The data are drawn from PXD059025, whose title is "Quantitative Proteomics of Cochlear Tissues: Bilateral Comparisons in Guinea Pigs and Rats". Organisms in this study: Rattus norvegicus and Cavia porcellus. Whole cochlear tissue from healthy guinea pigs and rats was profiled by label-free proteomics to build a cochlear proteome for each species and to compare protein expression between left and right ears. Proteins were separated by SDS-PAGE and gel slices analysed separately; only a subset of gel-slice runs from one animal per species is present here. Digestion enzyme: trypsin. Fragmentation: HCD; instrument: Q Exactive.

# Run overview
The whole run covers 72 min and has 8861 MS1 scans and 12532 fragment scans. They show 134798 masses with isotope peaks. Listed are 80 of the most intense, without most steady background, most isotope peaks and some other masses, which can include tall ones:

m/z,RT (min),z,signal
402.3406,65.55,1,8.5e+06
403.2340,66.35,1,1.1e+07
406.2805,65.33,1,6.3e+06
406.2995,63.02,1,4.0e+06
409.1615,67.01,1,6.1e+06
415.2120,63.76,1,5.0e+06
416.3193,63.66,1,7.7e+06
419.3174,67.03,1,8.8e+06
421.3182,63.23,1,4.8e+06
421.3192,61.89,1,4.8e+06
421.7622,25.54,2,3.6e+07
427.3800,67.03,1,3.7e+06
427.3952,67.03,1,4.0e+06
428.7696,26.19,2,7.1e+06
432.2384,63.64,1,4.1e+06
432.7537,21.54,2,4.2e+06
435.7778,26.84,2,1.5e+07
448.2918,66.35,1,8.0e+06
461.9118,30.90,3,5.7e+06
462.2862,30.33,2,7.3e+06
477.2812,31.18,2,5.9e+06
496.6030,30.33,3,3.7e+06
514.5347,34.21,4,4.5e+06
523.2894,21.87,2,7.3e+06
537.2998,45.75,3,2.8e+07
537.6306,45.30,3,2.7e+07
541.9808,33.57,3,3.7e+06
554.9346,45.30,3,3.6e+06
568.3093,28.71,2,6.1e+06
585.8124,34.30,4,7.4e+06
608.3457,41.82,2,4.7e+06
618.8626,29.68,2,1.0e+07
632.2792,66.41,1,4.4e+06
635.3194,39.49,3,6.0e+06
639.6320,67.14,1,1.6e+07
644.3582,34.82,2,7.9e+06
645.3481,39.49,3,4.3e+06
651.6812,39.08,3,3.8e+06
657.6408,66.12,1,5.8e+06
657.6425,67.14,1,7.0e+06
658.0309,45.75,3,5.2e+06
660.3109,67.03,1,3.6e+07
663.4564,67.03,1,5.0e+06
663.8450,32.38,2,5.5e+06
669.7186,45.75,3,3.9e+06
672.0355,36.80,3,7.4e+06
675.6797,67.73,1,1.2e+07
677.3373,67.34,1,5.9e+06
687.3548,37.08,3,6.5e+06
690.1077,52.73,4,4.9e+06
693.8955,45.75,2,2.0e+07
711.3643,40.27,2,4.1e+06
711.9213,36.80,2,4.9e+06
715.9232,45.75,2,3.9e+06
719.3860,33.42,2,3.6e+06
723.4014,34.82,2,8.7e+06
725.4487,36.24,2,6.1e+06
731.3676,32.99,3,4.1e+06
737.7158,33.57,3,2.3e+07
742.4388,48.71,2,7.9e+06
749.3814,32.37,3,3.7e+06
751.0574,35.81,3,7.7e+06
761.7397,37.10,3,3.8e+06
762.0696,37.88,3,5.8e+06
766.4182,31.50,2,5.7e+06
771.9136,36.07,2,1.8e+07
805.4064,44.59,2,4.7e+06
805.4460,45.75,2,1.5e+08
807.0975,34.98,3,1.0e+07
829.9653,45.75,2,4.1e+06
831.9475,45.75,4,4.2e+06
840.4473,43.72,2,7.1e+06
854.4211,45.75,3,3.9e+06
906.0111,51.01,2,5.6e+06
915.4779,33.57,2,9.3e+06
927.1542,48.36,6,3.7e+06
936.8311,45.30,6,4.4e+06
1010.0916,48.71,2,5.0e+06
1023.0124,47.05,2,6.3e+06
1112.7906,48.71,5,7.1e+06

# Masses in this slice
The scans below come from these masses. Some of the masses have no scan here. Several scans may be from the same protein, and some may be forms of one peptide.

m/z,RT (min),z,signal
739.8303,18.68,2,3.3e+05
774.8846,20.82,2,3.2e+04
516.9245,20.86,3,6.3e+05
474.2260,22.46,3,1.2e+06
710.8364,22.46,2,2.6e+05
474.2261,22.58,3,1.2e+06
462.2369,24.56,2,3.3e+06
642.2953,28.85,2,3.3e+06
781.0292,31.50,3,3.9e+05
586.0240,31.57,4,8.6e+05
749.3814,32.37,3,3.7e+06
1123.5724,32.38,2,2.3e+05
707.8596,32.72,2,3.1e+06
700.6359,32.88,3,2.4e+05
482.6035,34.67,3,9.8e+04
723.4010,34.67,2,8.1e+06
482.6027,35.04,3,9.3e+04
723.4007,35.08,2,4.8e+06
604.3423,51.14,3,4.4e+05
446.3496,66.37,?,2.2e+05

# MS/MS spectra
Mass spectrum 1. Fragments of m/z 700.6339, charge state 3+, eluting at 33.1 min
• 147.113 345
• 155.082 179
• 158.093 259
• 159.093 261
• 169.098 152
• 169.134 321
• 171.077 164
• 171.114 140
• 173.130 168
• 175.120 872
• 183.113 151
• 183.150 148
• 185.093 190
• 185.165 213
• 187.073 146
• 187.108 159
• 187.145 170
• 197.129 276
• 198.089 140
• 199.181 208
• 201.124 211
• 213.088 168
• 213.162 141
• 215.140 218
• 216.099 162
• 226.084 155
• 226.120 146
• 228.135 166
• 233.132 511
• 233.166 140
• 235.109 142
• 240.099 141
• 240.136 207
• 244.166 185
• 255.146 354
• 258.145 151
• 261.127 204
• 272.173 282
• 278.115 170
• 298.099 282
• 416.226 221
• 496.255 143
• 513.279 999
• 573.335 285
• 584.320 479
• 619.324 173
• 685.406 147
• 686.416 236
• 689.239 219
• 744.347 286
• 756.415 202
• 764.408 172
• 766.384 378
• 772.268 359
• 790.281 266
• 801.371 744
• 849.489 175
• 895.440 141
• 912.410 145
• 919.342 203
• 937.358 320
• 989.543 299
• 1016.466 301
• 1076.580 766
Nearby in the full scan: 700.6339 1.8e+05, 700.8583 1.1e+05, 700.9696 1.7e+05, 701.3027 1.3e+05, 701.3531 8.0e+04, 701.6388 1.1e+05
Fragment ions: y1 175.120, y2 272.173, y4 416.226, y5 513.279, y6 584.320, y7 744.347, y8 801.371, y10 1016.466, b2 298.099, b5 689.239, b6 790.281, b7 937.358, y1-17 158.093, y2-17 255.146, y5-17 496.255, y9-17 912.410, b6-18 772.268, b7-18 919.342, internal-PG 155.082, internal-AP 169.098, internal-SP 185.093, internal-SQ-18 198.089, internal-SQ 216.099, internal-APG 226.120, internal-FS 235.109
Possible identities:
  HC(+57.02)EFDTFFSQGC(+57.02)APGSPR [99%]
Source protein: Transferrin-like domain-containing protein (Tf, H0UWJ0)

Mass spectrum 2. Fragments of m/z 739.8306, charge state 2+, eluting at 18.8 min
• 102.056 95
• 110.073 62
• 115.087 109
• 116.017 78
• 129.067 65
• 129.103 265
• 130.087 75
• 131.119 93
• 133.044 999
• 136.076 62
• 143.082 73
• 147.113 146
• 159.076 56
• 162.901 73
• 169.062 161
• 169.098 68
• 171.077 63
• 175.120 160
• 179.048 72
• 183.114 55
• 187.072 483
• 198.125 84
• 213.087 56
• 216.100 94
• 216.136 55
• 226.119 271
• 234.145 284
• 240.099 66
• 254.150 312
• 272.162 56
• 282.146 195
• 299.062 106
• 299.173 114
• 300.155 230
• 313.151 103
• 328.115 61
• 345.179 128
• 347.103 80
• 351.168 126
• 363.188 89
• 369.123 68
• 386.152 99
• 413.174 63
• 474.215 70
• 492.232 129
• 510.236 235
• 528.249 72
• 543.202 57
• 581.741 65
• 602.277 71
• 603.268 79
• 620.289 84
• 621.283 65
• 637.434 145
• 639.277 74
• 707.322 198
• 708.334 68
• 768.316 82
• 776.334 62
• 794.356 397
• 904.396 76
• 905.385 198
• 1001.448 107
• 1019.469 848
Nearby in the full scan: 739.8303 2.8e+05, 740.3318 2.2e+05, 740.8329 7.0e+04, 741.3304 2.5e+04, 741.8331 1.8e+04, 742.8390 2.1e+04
Fragment ions: y1 147.113, y2 234.145, y3 363.188, y4 492.232, y5 620.289, y6 707.322, y7 794.356, y9 1019.469, y9^2 510.236, b2 187.072, b3 300.155, y1-18 129.103, y1-17 130.087, y2-18 216.136, y3-18 345.179, y4-18 474.215, y5-18 602.277, y5-17 603.268, y7-18 776.334, y8-18 904.396, y8-17 905.385, y9-18 1001.448, y10-17^2 581.741, b2-18 169.062, b3-18 282.146, a1 102.056, a2 159.076, a3 272.162, internal-PQ-28 198.125, internal-QS 216.100, internal-PQ 226.119, internal-PQS 313.151, internal-C(+57.02)PQ 386.152, immonium C(cam) 133.044
Possible identities:
  EGIC(+57.02)PQSSQEESK [99%]
Source protein: Transferrin-like domain-containing protein (Tf, H0UWJ0)

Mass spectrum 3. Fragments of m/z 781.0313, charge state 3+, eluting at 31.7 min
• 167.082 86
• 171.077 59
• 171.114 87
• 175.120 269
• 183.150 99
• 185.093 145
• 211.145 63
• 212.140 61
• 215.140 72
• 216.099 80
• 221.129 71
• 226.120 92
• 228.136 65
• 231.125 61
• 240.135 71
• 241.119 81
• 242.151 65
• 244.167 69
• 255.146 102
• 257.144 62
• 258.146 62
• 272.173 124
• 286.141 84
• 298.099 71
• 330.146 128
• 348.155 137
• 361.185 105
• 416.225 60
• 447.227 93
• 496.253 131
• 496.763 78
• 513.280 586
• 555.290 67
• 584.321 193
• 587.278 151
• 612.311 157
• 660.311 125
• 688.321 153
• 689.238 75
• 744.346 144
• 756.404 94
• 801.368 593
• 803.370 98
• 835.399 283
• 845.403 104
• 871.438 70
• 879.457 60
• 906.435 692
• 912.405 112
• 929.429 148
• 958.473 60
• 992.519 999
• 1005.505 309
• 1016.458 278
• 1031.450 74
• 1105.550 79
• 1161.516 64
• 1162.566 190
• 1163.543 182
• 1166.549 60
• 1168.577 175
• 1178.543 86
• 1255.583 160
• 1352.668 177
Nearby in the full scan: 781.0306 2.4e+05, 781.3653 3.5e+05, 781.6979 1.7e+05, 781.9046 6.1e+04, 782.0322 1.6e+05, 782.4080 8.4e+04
Compared with scan 1, this peptide measures about 241.19 Da heavier. Recurring here: scan 1's y1, y2, y4, y5, y6, y7, y8 and y10. Shifted by that mass: scan 1's b6 to 1031.450 (b8 here), b7 to 1178.543 (b9 here).
Fragment ions: y1 175.120, y2 272.173, y4 416.225, y5 513.280, y5^2 257.144, y6 584.321, y7 744.346, y8 801.368, y9 929.429, y10 1016.458, y11 1163.543, b8 1031.450, b9 1178.543, y2-17 255.146, y5-17 496.253, b7-18 912.405, b9-17 1161.516, internal-APG 226.120
Possible identities:
  IKHC(+57.02)EFDTFFSQGC(+57.02)APGSPR [99%]
Source protein: Transferrin-like domain-containing protein (Tf, H0UWJ0)

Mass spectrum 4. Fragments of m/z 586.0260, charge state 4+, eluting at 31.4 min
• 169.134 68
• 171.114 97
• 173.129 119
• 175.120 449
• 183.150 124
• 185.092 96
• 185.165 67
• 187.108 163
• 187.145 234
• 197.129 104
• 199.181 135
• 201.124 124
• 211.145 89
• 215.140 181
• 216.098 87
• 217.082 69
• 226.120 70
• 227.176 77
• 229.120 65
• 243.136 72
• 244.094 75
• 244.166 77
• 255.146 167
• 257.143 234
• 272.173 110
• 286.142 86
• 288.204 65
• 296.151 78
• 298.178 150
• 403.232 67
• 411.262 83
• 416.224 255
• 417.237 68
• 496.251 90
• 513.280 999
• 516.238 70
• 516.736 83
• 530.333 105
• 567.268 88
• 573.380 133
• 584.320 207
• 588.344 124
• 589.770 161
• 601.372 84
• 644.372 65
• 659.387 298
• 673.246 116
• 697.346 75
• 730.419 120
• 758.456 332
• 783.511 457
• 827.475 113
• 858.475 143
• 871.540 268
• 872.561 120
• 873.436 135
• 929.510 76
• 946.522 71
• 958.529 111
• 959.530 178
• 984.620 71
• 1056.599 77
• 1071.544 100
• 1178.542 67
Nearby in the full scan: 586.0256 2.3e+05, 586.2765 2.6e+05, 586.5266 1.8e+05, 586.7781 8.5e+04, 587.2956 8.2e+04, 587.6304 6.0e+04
The same neutral mass as scan 3, at another charge and at about the same time. Shared peaks include that scan's b9, y1, y2, y4, y5, y5^2 and y6.
Fragment ions: y1 175.120, y2 272.173, y4 416.224, y5 513.280, y5^2 257.143, y6 584.320, b8^2 516.238, b9 1178.542, b9^2 589.770, y2-17 255.146, y5-17 496.251, internal-APG 226.120, b8^2 M+1 516.736
Possible identities:
  IKHC(+57.02)EFDTFFSQGC(+57.02)APGSPR [90%]
Source protein: Transferrin-like domain-containing protein (Tf, H0UWJ0)
Likely interfering peptide: SPILVATAVAAR [z=2] - b2 185.092, b3 298.178, b4 411.262, y6 588.344, y7 659.387, y8 758.456, y9 871.540, y10 984.620

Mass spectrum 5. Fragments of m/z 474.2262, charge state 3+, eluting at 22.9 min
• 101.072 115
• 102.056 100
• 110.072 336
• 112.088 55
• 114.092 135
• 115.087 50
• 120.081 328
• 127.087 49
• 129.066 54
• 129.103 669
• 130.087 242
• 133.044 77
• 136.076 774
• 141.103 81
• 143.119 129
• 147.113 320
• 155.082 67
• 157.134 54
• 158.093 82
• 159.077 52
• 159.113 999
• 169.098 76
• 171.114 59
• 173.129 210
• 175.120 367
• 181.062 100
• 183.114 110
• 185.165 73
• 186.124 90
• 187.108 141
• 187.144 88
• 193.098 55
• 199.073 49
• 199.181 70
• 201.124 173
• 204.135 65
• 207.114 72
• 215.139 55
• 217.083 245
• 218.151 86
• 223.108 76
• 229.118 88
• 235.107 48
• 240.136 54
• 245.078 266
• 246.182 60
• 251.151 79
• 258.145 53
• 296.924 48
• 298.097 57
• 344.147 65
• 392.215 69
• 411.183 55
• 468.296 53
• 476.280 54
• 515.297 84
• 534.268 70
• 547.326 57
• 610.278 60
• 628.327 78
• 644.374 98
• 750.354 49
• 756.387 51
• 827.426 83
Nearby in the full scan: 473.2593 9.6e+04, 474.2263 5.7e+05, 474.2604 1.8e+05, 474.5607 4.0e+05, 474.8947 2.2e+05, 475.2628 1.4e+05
Fragment ions: y1 147.113, y2 218.151, y4 468.296, y5 628.327, y6 756.387, y7 827.426, b2 187.108, y1-18 129.103, y1-17 130.087, y2-17 201.124, b2-18 169.098, a2 159.113, internal-VDE 344.147, internal-C(+57.02)HL 411.183, immonium Q 101.072, immonium E 102.056, immonium H 110.072, immonium C(cam) 133.044, immonium Y 136.076
Possible identities:
  SVDEYAQC(+57.02)HLAK [99%]
Source protein: Transferrin-like domain-containing protein (Tf, H0UWJ0)

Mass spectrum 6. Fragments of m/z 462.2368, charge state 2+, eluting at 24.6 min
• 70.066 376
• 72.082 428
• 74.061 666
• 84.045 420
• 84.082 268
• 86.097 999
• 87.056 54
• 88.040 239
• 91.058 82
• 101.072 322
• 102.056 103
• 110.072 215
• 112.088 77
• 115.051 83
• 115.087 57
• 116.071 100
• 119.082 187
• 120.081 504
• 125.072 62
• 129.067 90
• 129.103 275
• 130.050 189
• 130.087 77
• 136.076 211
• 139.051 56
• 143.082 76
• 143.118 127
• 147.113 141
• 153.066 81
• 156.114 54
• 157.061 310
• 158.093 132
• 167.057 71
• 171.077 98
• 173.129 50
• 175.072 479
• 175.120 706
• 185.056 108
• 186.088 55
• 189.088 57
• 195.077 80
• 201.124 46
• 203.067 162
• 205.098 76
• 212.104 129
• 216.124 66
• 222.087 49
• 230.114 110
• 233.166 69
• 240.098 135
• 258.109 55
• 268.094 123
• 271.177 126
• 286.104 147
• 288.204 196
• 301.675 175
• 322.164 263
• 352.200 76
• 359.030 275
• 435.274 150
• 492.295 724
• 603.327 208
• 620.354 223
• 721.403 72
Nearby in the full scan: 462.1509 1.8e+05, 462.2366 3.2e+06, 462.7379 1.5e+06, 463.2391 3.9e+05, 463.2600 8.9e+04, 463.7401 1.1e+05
Fragment ions: y1 175.120, y2 288.204, y3 435.274, y4 492.295, y5 620.354, y6 721.403, b2 203.067, y1-17 158.093, y2-17 271.177, y5-17 603.327, y6-18^2 352.200, b2-18 185.056, b3-18 286.104, a1 88.040, a2 175.072, internal-ST-18 171.077, internal-QG 186.088, internal-ST 189.088, internal-GF 205.098, internal-TQ-18 212.104, internal-TQ 230.114, immonium T 74.061, immonium Q-17 84.045, immonium L/I 86.097, immonium Q 101.072, immonium R-17 112.088, immonium F 120.081
Possible identities:
  DSTQGFLR [99%]
Source protein: Transferrin-like domain-containing protein (Tf, H0UWJ0)

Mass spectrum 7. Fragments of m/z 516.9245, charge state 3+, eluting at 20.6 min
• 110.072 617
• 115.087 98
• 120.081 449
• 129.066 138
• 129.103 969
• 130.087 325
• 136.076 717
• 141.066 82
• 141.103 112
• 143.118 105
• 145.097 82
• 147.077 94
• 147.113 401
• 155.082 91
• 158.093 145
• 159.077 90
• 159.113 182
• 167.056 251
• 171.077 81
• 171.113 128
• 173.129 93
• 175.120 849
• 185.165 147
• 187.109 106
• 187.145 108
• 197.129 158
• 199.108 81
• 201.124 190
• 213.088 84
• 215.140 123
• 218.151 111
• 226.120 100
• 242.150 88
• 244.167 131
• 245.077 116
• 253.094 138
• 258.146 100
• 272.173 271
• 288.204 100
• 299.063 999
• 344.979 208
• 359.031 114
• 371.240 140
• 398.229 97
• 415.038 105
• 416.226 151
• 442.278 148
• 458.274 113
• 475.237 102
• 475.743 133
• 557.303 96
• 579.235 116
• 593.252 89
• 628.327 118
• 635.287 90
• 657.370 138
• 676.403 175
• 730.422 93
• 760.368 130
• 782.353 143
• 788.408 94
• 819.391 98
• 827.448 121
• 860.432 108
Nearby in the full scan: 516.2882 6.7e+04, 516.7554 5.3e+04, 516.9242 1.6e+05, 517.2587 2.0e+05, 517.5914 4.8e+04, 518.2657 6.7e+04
Against scan 5, this peptide measures about 128.09 Da heavier. Shared peaks include scan 5's y1, y2 and y5.
Fragment ions: y1 147.113, y2 218.151, y5 628.327, y1-18 129.103, y1-17 130.087, y2-17 201.124, b2-17 199.108, immonium H 110.072, immonium Y 136.076
Possible identities:
  KSVDEYAQC(+57.02)HLAK [90%]
Source protein: Transferrin-like domain-containing protein (Tf, H0UWJ0)

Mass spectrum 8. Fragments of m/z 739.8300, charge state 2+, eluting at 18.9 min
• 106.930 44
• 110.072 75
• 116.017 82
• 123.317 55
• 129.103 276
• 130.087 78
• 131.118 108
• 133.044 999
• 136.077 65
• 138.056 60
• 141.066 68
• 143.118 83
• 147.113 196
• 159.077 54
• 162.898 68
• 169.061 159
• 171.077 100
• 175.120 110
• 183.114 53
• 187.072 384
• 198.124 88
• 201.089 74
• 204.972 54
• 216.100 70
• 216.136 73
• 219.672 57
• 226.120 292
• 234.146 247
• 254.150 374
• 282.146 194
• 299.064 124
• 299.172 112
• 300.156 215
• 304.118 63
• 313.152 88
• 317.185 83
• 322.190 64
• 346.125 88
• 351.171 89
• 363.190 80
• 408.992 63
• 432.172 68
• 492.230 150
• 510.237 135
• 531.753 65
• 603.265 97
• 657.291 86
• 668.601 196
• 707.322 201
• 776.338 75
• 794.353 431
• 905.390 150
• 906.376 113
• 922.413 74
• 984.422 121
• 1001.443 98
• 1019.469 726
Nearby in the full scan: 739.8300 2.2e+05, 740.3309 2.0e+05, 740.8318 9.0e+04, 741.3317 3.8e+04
Same precursor as scan 2 and at about the same time. The peaks in common include that scan's y1, y2, y3, y4, y6, y7, y9 and y9^2.
Fragment ions: y1 147.113, y2 234.146, y3 363.190, y4 492.230, y6 707.322, y7 794.353, y8 922.413, y9 1019.469, y9^2 510.237, b2 187.072, b3 300.156, y1-18 129.103, y1-17 130.087, y2-18 216.136, y5-17 603.265, y7-18 776.338, y8-17 905.390, b2-18 169.061, b3-18 282.146, a2 159.077, internal-PQ-28 198.124, internal-QS 216.100, internal-PQ 226.120, internal-PQS 313.152, internal-EES 346.125, internal-SSQE 432.172, immonium C(cam) 133.044
Possible identities:
  EGIC(+57.02)PQSSQEESK [99%]
Source protein: Transferrin-like domain-containing protein (Tf, H0UWJ0)

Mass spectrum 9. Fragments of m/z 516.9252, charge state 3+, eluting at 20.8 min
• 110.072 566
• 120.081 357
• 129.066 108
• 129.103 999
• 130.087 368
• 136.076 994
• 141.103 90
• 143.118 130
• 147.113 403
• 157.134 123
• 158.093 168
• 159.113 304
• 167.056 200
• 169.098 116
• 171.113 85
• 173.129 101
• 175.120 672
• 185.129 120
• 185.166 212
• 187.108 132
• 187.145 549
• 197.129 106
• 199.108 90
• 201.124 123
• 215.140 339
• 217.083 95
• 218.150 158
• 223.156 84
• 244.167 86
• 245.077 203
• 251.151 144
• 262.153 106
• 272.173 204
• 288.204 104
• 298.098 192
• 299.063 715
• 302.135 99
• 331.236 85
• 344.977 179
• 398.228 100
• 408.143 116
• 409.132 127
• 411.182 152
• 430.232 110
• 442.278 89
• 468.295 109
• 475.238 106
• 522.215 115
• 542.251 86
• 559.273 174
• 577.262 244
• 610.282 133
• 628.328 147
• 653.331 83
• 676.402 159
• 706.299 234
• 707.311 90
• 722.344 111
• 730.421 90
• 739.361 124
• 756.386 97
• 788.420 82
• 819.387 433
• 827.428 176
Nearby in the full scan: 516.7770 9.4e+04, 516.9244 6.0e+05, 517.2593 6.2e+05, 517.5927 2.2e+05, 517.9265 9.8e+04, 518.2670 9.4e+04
Same precursor as scan 7 and at about the same time. Shared peaks include that scan's y1, y2 and y5.
Fragment ions: y1 147.113, y2 218.150, y3 331.236, y4 468.295, y5 628.328, y6 756.386, y7 827.428, b4 430.232, b5 559.273, b6 722.344, y1-18 129.103, y1-17 130.087, y2-17 201.124, y6-17 739.361, b2-17 199.108, b5-17 542.251, internal-SVD 302.135, internal-DEY 408.143, internal-C(+57.02)HL 411.182, immonium H 110.072, immonium Y 136.076
Possible identities:
  KSVDEYAQC(+57.02)HLAK [99%]
Source protein: Transferrin-like domain-containing protein (Tf, H0UWJ0)

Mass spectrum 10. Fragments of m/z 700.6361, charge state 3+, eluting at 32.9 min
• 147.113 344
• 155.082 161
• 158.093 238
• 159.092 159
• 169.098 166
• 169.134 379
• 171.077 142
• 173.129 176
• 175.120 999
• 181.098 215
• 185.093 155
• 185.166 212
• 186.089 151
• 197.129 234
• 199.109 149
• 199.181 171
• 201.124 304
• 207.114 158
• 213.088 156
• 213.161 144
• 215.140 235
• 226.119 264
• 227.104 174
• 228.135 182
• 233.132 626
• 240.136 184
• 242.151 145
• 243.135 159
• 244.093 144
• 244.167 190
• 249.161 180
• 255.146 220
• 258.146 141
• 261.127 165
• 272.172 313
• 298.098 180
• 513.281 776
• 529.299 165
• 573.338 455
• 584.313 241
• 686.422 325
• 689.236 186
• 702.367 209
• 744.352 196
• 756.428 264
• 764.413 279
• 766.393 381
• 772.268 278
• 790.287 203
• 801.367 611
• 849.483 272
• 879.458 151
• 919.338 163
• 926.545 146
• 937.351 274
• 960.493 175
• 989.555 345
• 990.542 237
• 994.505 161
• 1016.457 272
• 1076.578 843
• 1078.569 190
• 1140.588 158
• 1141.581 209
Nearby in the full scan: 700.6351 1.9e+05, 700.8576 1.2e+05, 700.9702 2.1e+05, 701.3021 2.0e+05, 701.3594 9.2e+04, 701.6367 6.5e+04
Same precursor as scan 1 and at about the same time. The peaks in common include that scan's b7, y1, y2, y5, y6, y7, y8 and y10.
Fragment ions: y1 175.120, y2 272.172, y5 513.281, y6 584.313, y7 744.352, y8 801.367, y10 1016.457, b2 298.098, b5 689.236, b6 790.287, b7 937.351, y1-17 158.093, y2-17 255.146, b6-18 772.268, b7-18 919.338, internal-APG 226.119
Possible identities:
  HC(+57.02)EFDTFFSQGC(+57.02)APGSPR [99%]
Source protein: Transferrin-like domain-containing protein (Tf, H0UWJ0)

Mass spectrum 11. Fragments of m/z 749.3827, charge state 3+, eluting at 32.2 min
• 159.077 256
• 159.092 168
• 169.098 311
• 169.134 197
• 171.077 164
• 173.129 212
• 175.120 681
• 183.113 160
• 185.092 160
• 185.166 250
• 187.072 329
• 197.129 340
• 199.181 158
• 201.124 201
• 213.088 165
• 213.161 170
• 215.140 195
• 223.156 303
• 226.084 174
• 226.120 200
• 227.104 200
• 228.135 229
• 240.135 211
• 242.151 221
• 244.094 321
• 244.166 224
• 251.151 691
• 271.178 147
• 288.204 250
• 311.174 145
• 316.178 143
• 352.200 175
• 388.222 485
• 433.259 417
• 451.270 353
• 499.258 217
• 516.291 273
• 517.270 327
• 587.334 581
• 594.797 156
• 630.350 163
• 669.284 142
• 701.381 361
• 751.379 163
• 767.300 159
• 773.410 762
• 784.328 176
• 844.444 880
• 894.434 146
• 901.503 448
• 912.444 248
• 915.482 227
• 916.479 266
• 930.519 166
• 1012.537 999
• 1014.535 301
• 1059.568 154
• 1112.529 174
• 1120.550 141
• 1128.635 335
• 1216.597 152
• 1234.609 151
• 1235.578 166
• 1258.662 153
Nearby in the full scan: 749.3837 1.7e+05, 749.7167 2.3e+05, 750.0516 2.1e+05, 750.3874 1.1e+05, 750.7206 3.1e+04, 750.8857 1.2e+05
Fragment ions: y1 175.120, y2 288.204, y4 516.291, y5 587.334, y6 773.410, y7 844.444, y8 915.482, y9 1012.537, b2 251.151, b3 352.200, b4 451.270, b11 1120.550, y2-17 271.178, b4-18 433.259, a2 223.156, internal-TG 159.077, internal-PA 169.098, internal-VP-28 169.134, internal-TV-28 173.129, internal-TV-18 183.113, internal-VP 197.129, internal-TV 201.124, internal-LT 215.140, internal-EN-18 226.084, internal-PE 227.104, internal-NL 228.135, internal-PAA 240.135, internal-EN 244.094, immonium W 159.092
Possible identities:
  HLTVPENTGGNNPAAWANNLR [99%]
Source protein: Transferrin-like domain-containing protein (Tf, H0UWJ0)

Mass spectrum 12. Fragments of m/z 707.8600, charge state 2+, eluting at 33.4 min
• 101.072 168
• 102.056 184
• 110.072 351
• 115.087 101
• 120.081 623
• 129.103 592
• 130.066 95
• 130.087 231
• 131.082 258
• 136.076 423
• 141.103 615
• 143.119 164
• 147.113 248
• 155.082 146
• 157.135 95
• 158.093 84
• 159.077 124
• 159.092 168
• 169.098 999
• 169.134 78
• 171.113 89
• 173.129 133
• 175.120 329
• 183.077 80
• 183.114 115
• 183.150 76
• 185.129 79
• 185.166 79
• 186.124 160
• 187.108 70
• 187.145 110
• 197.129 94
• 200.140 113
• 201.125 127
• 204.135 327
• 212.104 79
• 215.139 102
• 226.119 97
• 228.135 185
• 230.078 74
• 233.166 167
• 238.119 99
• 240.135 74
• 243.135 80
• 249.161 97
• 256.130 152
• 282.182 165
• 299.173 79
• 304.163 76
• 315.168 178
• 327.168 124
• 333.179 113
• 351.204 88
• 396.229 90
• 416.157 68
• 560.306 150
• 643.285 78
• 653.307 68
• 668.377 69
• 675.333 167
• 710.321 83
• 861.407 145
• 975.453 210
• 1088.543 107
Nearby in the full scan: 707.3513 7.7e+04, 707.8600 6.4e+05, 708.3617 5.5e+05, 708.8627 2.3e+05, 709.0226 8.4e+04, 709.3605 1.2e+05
Fragment ions: y1 147.113, y2 204.135, y3 333.179, y5 560.306, y6 675.333, y7 861.407, y8 975.453, y9 1088.543, b2 159.077, b3 256.130, b4 327.168, y1-18 129.103, y1-17 130.087, y2-18 186.124, y2-17 187.108, y3-18 315.168, b3-18 238.119, a2 131.082, a3 228.135, a4 299.173, internal-APA 240.135, internal-PAI 282.182, internal-PAIN 396.229, internal-NWD 416.157, immonium E 102.056, immonium W 159.092
Possible identities:
  SAPAINWDNLEGK [99%]
Source protein: Transferrin-like domain-containing protein (Tf, H0UWJ0)

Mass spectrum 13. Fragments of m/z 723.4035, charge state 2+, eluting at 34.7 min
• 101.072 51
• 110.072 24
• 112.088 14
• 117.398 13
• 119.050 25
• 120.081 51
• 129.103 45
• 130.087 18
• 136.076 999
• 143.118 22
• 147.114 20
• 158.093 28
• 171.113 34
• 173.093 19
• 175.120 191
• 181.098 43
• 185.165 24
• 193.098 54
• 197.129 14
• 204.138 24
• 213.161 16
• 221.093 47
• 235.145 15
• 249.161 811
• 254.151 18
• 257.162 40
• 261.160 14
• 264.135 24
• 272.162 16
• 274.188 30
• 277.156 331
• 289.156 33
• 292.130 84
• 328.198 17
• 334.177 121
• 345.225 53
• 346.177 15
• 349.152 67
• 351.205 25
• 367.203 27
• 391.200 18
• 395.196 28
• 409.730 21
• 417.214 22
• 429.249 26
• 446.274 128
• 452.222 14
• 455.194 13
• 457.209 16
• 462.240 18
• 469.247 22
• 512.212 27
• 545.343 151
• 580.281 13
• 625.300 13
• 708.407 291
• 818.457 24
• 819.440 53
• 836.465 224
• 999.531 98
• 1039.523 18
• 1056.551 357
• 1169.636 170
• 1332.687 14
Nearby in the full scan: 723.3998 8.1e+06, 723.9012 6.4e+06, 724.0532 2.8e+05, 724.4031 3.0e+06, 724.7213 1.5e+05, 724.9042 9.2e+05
Fragment ions: y1 175.120, y2 274.188, y3 345.225, y4 446.274, y5 545.343, y6 708.407, y7 836.465, y8 999.531, y9 1056.551, y10 1169.636, b2 277.156, y1-17 158.093, y2-17 257.162, y3-17 328.198, y7-18 818.457, y7-17 819.440, y7-18^2 409.730, y9-17 1039.523, b4-18 429.249, a2 249.161, internal-LG-28 143.118, internal-LG 171.113, internal-TA 173.093, internal-GY-28 193.098, internal-GY 221.093, internal-VTA-18 254.151, internal-YQ-28 264.135, internal-VTA 272.162, internal-YQ 292.130, internal-YLG 334.177, internal-GYQ 349.152, internal-QYV 391.200, internal-YQY 455.194, internal-LGYQ 462.240, internal-GYQY 512.212, immonium Q 101.072, immonium R-17 112.088, immonium Y 136.076
Possible identities:
  LYLGYQYVTAVR [99%]
Source protein: Transferrin-like domain-containing protein (Tf, H0UWJ0)

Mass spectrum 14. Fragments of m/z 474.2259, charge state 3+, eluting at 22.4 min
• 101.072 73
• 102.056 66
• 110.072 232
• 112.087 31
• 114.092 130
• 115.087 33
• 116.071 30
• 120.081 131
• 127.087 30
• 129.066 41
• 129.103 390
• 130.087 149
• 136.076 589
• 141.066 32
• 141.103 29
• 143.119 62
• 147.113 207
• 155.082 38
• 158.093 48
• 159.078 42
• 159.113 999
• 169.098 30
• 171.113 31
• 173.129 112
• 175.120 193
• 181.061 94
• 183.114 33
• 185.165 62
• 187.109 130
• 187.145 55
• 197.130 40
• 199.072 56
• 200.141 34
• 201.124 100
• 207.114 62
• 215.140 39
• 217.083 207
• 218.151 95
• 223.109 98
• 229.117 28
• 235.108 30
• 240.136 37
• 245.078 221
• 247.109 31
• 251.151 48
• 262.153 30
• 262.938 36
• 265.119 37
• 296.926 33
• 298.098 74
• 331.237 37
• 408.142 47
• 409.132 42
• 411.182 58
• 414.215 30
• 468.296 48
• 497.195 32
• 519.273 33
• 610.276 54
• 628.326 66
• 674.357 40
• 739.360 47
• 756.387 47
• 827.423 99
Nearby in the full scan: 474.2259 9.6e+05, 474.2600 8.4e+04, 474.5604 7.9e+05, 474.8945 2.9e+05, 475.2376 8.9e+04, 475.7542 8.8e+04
The same precursor as scan 5. The peaks in common include scan 5's b2, y1, y2, y4, y5, y6 and y7.
Fragment ions: y1 147.113, y2 218.151, y3 331.237, y4 468.296, y5 628.326, y6 756.387, y7 827.423, y7^2 414.215, b2 187.109, y1-18 129.103, y1-17 130.087, y2-18 200.141, y2-17 201.124, y6-17 739.360, b2-18 169.098, a2 159.113, internal-YA-28 207.114, internal-DE-28 217.083, internal-YA 235.108, internal-DE 245.078, internal-HL 251.151, internal-C(+57.02)H 298.098, internal-DEY 408.142, internal-C(+57.02)HL 411.182, internal-AQC(+57.02)H 497.195, immonium Q 101.072, immonium E 102.056, immonium H 110.072, immonium Y 136.076
Possible identities:
  SVDEYAQC(+57.02)HLAK [99%]
Source protein: Transferrin-like domain-containing protein (Tf, H0UWJ0)

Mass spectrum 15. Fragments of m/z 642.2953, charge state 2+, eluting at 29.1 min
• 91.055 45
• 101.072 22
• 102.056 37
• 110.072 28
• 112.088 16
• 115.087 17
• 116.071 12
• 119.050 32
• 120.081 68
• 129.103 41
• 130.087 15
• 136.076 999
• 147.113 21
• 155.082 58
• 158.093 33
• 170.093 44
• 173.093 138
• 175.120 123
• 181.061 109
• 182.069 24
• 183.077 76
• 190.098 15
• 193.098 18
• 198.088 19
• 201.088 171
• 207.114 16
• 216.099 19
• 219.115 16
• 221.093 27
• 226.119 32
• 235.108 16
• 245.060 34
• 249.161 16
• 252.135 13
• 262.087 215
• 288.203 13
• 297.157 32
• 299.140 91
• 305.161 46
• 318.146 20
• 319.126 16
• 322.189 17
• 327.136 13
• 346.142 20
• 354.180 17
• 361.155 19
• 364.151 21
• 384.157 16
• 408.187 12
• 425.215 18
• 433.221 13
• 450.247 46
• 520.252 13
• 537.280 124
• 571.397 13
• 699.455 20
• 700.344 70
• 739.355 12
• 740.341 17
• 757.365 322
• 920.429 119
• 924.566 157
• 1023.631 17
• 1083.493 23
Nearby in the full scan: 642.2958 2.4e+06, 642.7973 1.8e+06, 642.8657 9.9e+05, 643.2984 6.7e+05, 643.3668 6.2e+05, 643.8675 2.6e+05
Fragment ions: y1 175.120, y2 322.189, y4 450.247, y5 537.280, y6 700.344, y7 757.365, y8 920.429, y9 1083.493, b2 201.088, b3 364.151, y1-17 158.093, y2-17 305.161, y4-17 433.221, y5-17 520.252, y7-18 739.355, y7-17 740.341, b2-18 183.077, b3-18 346.142, a1 102.056, a2 173.093, internal-YG-28 193.098, internal-SGA-18 198.088, internal-AY-28 207.114, internal-SGA 216.099, internal-AF 219.115, internal-YG 221.093, internal-AY 235.108, internal-YY-28 299.140, internal-YY 327.136, internal-YYG 384.157, immonium R-17 112.088, immonium F 120.081, immonium Y 136.076
Possible identities:
  EAYYGYSGAFR [99%]
Source protein: Transferrin-like domain-containing protein (Tf, H0UWJ0)

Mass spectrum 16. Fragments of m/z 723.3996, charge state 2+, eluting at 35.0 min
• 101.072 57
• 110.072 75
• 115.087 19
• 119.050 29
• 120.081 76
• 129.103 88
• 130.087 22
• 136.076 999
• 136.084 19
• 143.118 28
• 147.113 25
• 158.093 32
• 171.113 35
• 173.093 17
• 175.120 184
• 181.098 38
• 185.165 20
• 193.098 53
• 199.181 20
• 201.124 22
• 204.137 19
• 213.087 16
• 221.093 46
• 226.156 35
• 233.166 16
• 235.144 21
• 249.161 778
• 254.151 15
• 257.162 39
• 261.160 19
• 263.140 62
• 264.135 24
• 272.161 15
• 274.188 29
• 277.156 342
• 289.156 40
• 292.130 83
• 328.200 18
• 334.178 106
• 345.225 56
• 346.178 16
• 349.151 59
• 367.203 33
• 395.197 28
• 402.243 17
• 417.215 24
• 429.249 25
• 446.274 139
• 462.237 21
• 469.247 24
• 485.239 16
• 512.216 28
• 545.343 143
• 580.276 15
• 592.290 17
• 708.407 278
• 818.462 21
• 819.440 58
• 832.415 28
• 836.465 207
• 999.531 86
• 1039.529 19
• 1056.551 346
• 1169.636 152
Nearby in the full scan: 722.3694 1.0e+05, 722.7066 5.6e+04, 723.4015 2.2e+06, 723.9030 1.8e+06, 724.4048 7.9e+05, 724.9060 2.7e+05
Same precursor as scan 13 and at about the same time. Recurring here: that scan's y3, y4, y5, y6, y7, y8, y9 and y10.
Fragment ions: y1 175.120, y2 274.188, y3 345.225, y4 446.274, y5 545.343, y6 708.407, y7 836.465, y8 999.531, y9 1056.551, y10 1169.636, b2 277.156, y1-17 158.093, y2-17 257.162, y3-17 328.200, y7-18 818.462, y7-17 819.440, y9-17 1039.529, b4-18 429.249, a2 249.161, internal-LG-28 143.118, internal-LG 171.113, internal-TA 173.093, internal-GY-28 193.098, internal-VT 201.124, internal-GY 221.093, internal-YV-28 235.144, internal-VTA-18 254.151, internal-YV 263.140, internal-YQ-28 264.135, internal-VTA 272.161, internal-YQ 292.130, internal-YLG 334.178, internal-GYQ 349.151, internal-LGYQ 462.237, internal-GYQY 512.216, immonium Q 101.072, immonium Y 136.076
Possible identities:
  LYLGYQYVTAVR [99%]
Source protein: Transferrin-like domain-containing protein (Tf, H0UWJ0)

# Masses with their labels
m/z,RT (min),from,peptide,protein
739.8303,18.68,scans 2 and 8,EGIC(+57.02)PQSSQEESK,Transferrin-like domain-containing protein (H0UWJ0)
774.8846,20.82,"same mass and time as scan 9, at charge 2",KSVDEYAQC(+57.02)HLAK,Transferrin-like domain-containing protein (H0UWJ0)
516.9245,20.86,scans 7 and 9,KSVDEYAQC(+57.02)HLAK,Transferrin-like domain-containing protein (H0UWJ0)
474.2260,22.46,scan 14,SVDEYAQC(+57.02)HLAK,Transferrin-like domain-containing protein (H0UWJ0)
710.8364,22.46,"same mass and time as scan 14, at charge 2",SVDEYAQC(+57.02)HLAK,Transferrin-like domain-containing protein (H0UWJ0)
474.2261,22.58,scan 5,SVDEYAQC(+57.02)HLAK,Transferrin-like domain-containing protein (H0UWJ0)
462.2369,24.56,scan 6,DSTQGFLR,Transferrin-like domain-containing protein (H0UWJ0)
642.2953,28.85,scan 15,EAYYGYSGAFR,Transferrin-like domain-containing protein (H0UWJ0)
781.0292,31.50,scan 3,IKHC(+57.02)EFDTFFSQGC(+57.02)APGSPR,Transferrin-like domain-containing protein (H0UWJ0)
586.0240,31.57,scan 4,IKHC(+57.02)EFDTFFSQGC(+57.02)APGSPR,Transferrin-like domain-containing protein (H0UWJ0)
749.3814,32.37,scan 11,HLTVPENTGGNNPAAWANNLR,Transferrin-like domain-containing protein (H0UWJ0)
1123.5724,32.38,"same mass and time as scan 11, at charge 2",HLTVPENTGGNNPAAWANNLR,Transferrin-like domain-containing protein (H0UWJ0)
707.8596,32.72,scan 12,SAPAINWDNLEGK,Transferrin-like domain-containing protein (H0UWJ0)
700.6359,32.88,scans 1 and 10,HC(+57.02)EFDTFFSQGC(+57.02)APGSPR,Transferrin-like domain-containing protein (H0UWJ0)
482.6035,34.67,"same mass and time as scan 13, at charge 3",LYLGYQYVTAVR,Transferrin-like domain-containing protein (H0UWJ0)
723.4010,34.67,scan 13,LYLGYQYVTAVR,Transferrin-like domain-containing protein (H0UWJ0)
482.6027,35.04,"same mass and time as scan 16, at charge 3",LYLGYQYVTAVR,Transferrin-like domain-containing protein (H0UWJ0)
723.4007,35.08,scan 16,LYLGYQYVTAVR,Transferrin-like domain-containing protein (H0UWJ0)
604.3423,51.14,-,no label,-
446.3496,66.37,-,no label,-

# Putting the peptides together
- Scans 1, 2, 3, 4, 5, 6, 7, 8, 9, 10, 11, 12, 13, 14, 15 and 16: 10 peptides of Transferrin-like domain-containing protein (Tf, H0UWJ0). These scans cover residues 252-264, 316-323, 332-343, 347-359, 454-466, 490-509, 529-539 and 552-572 of its 696 residues.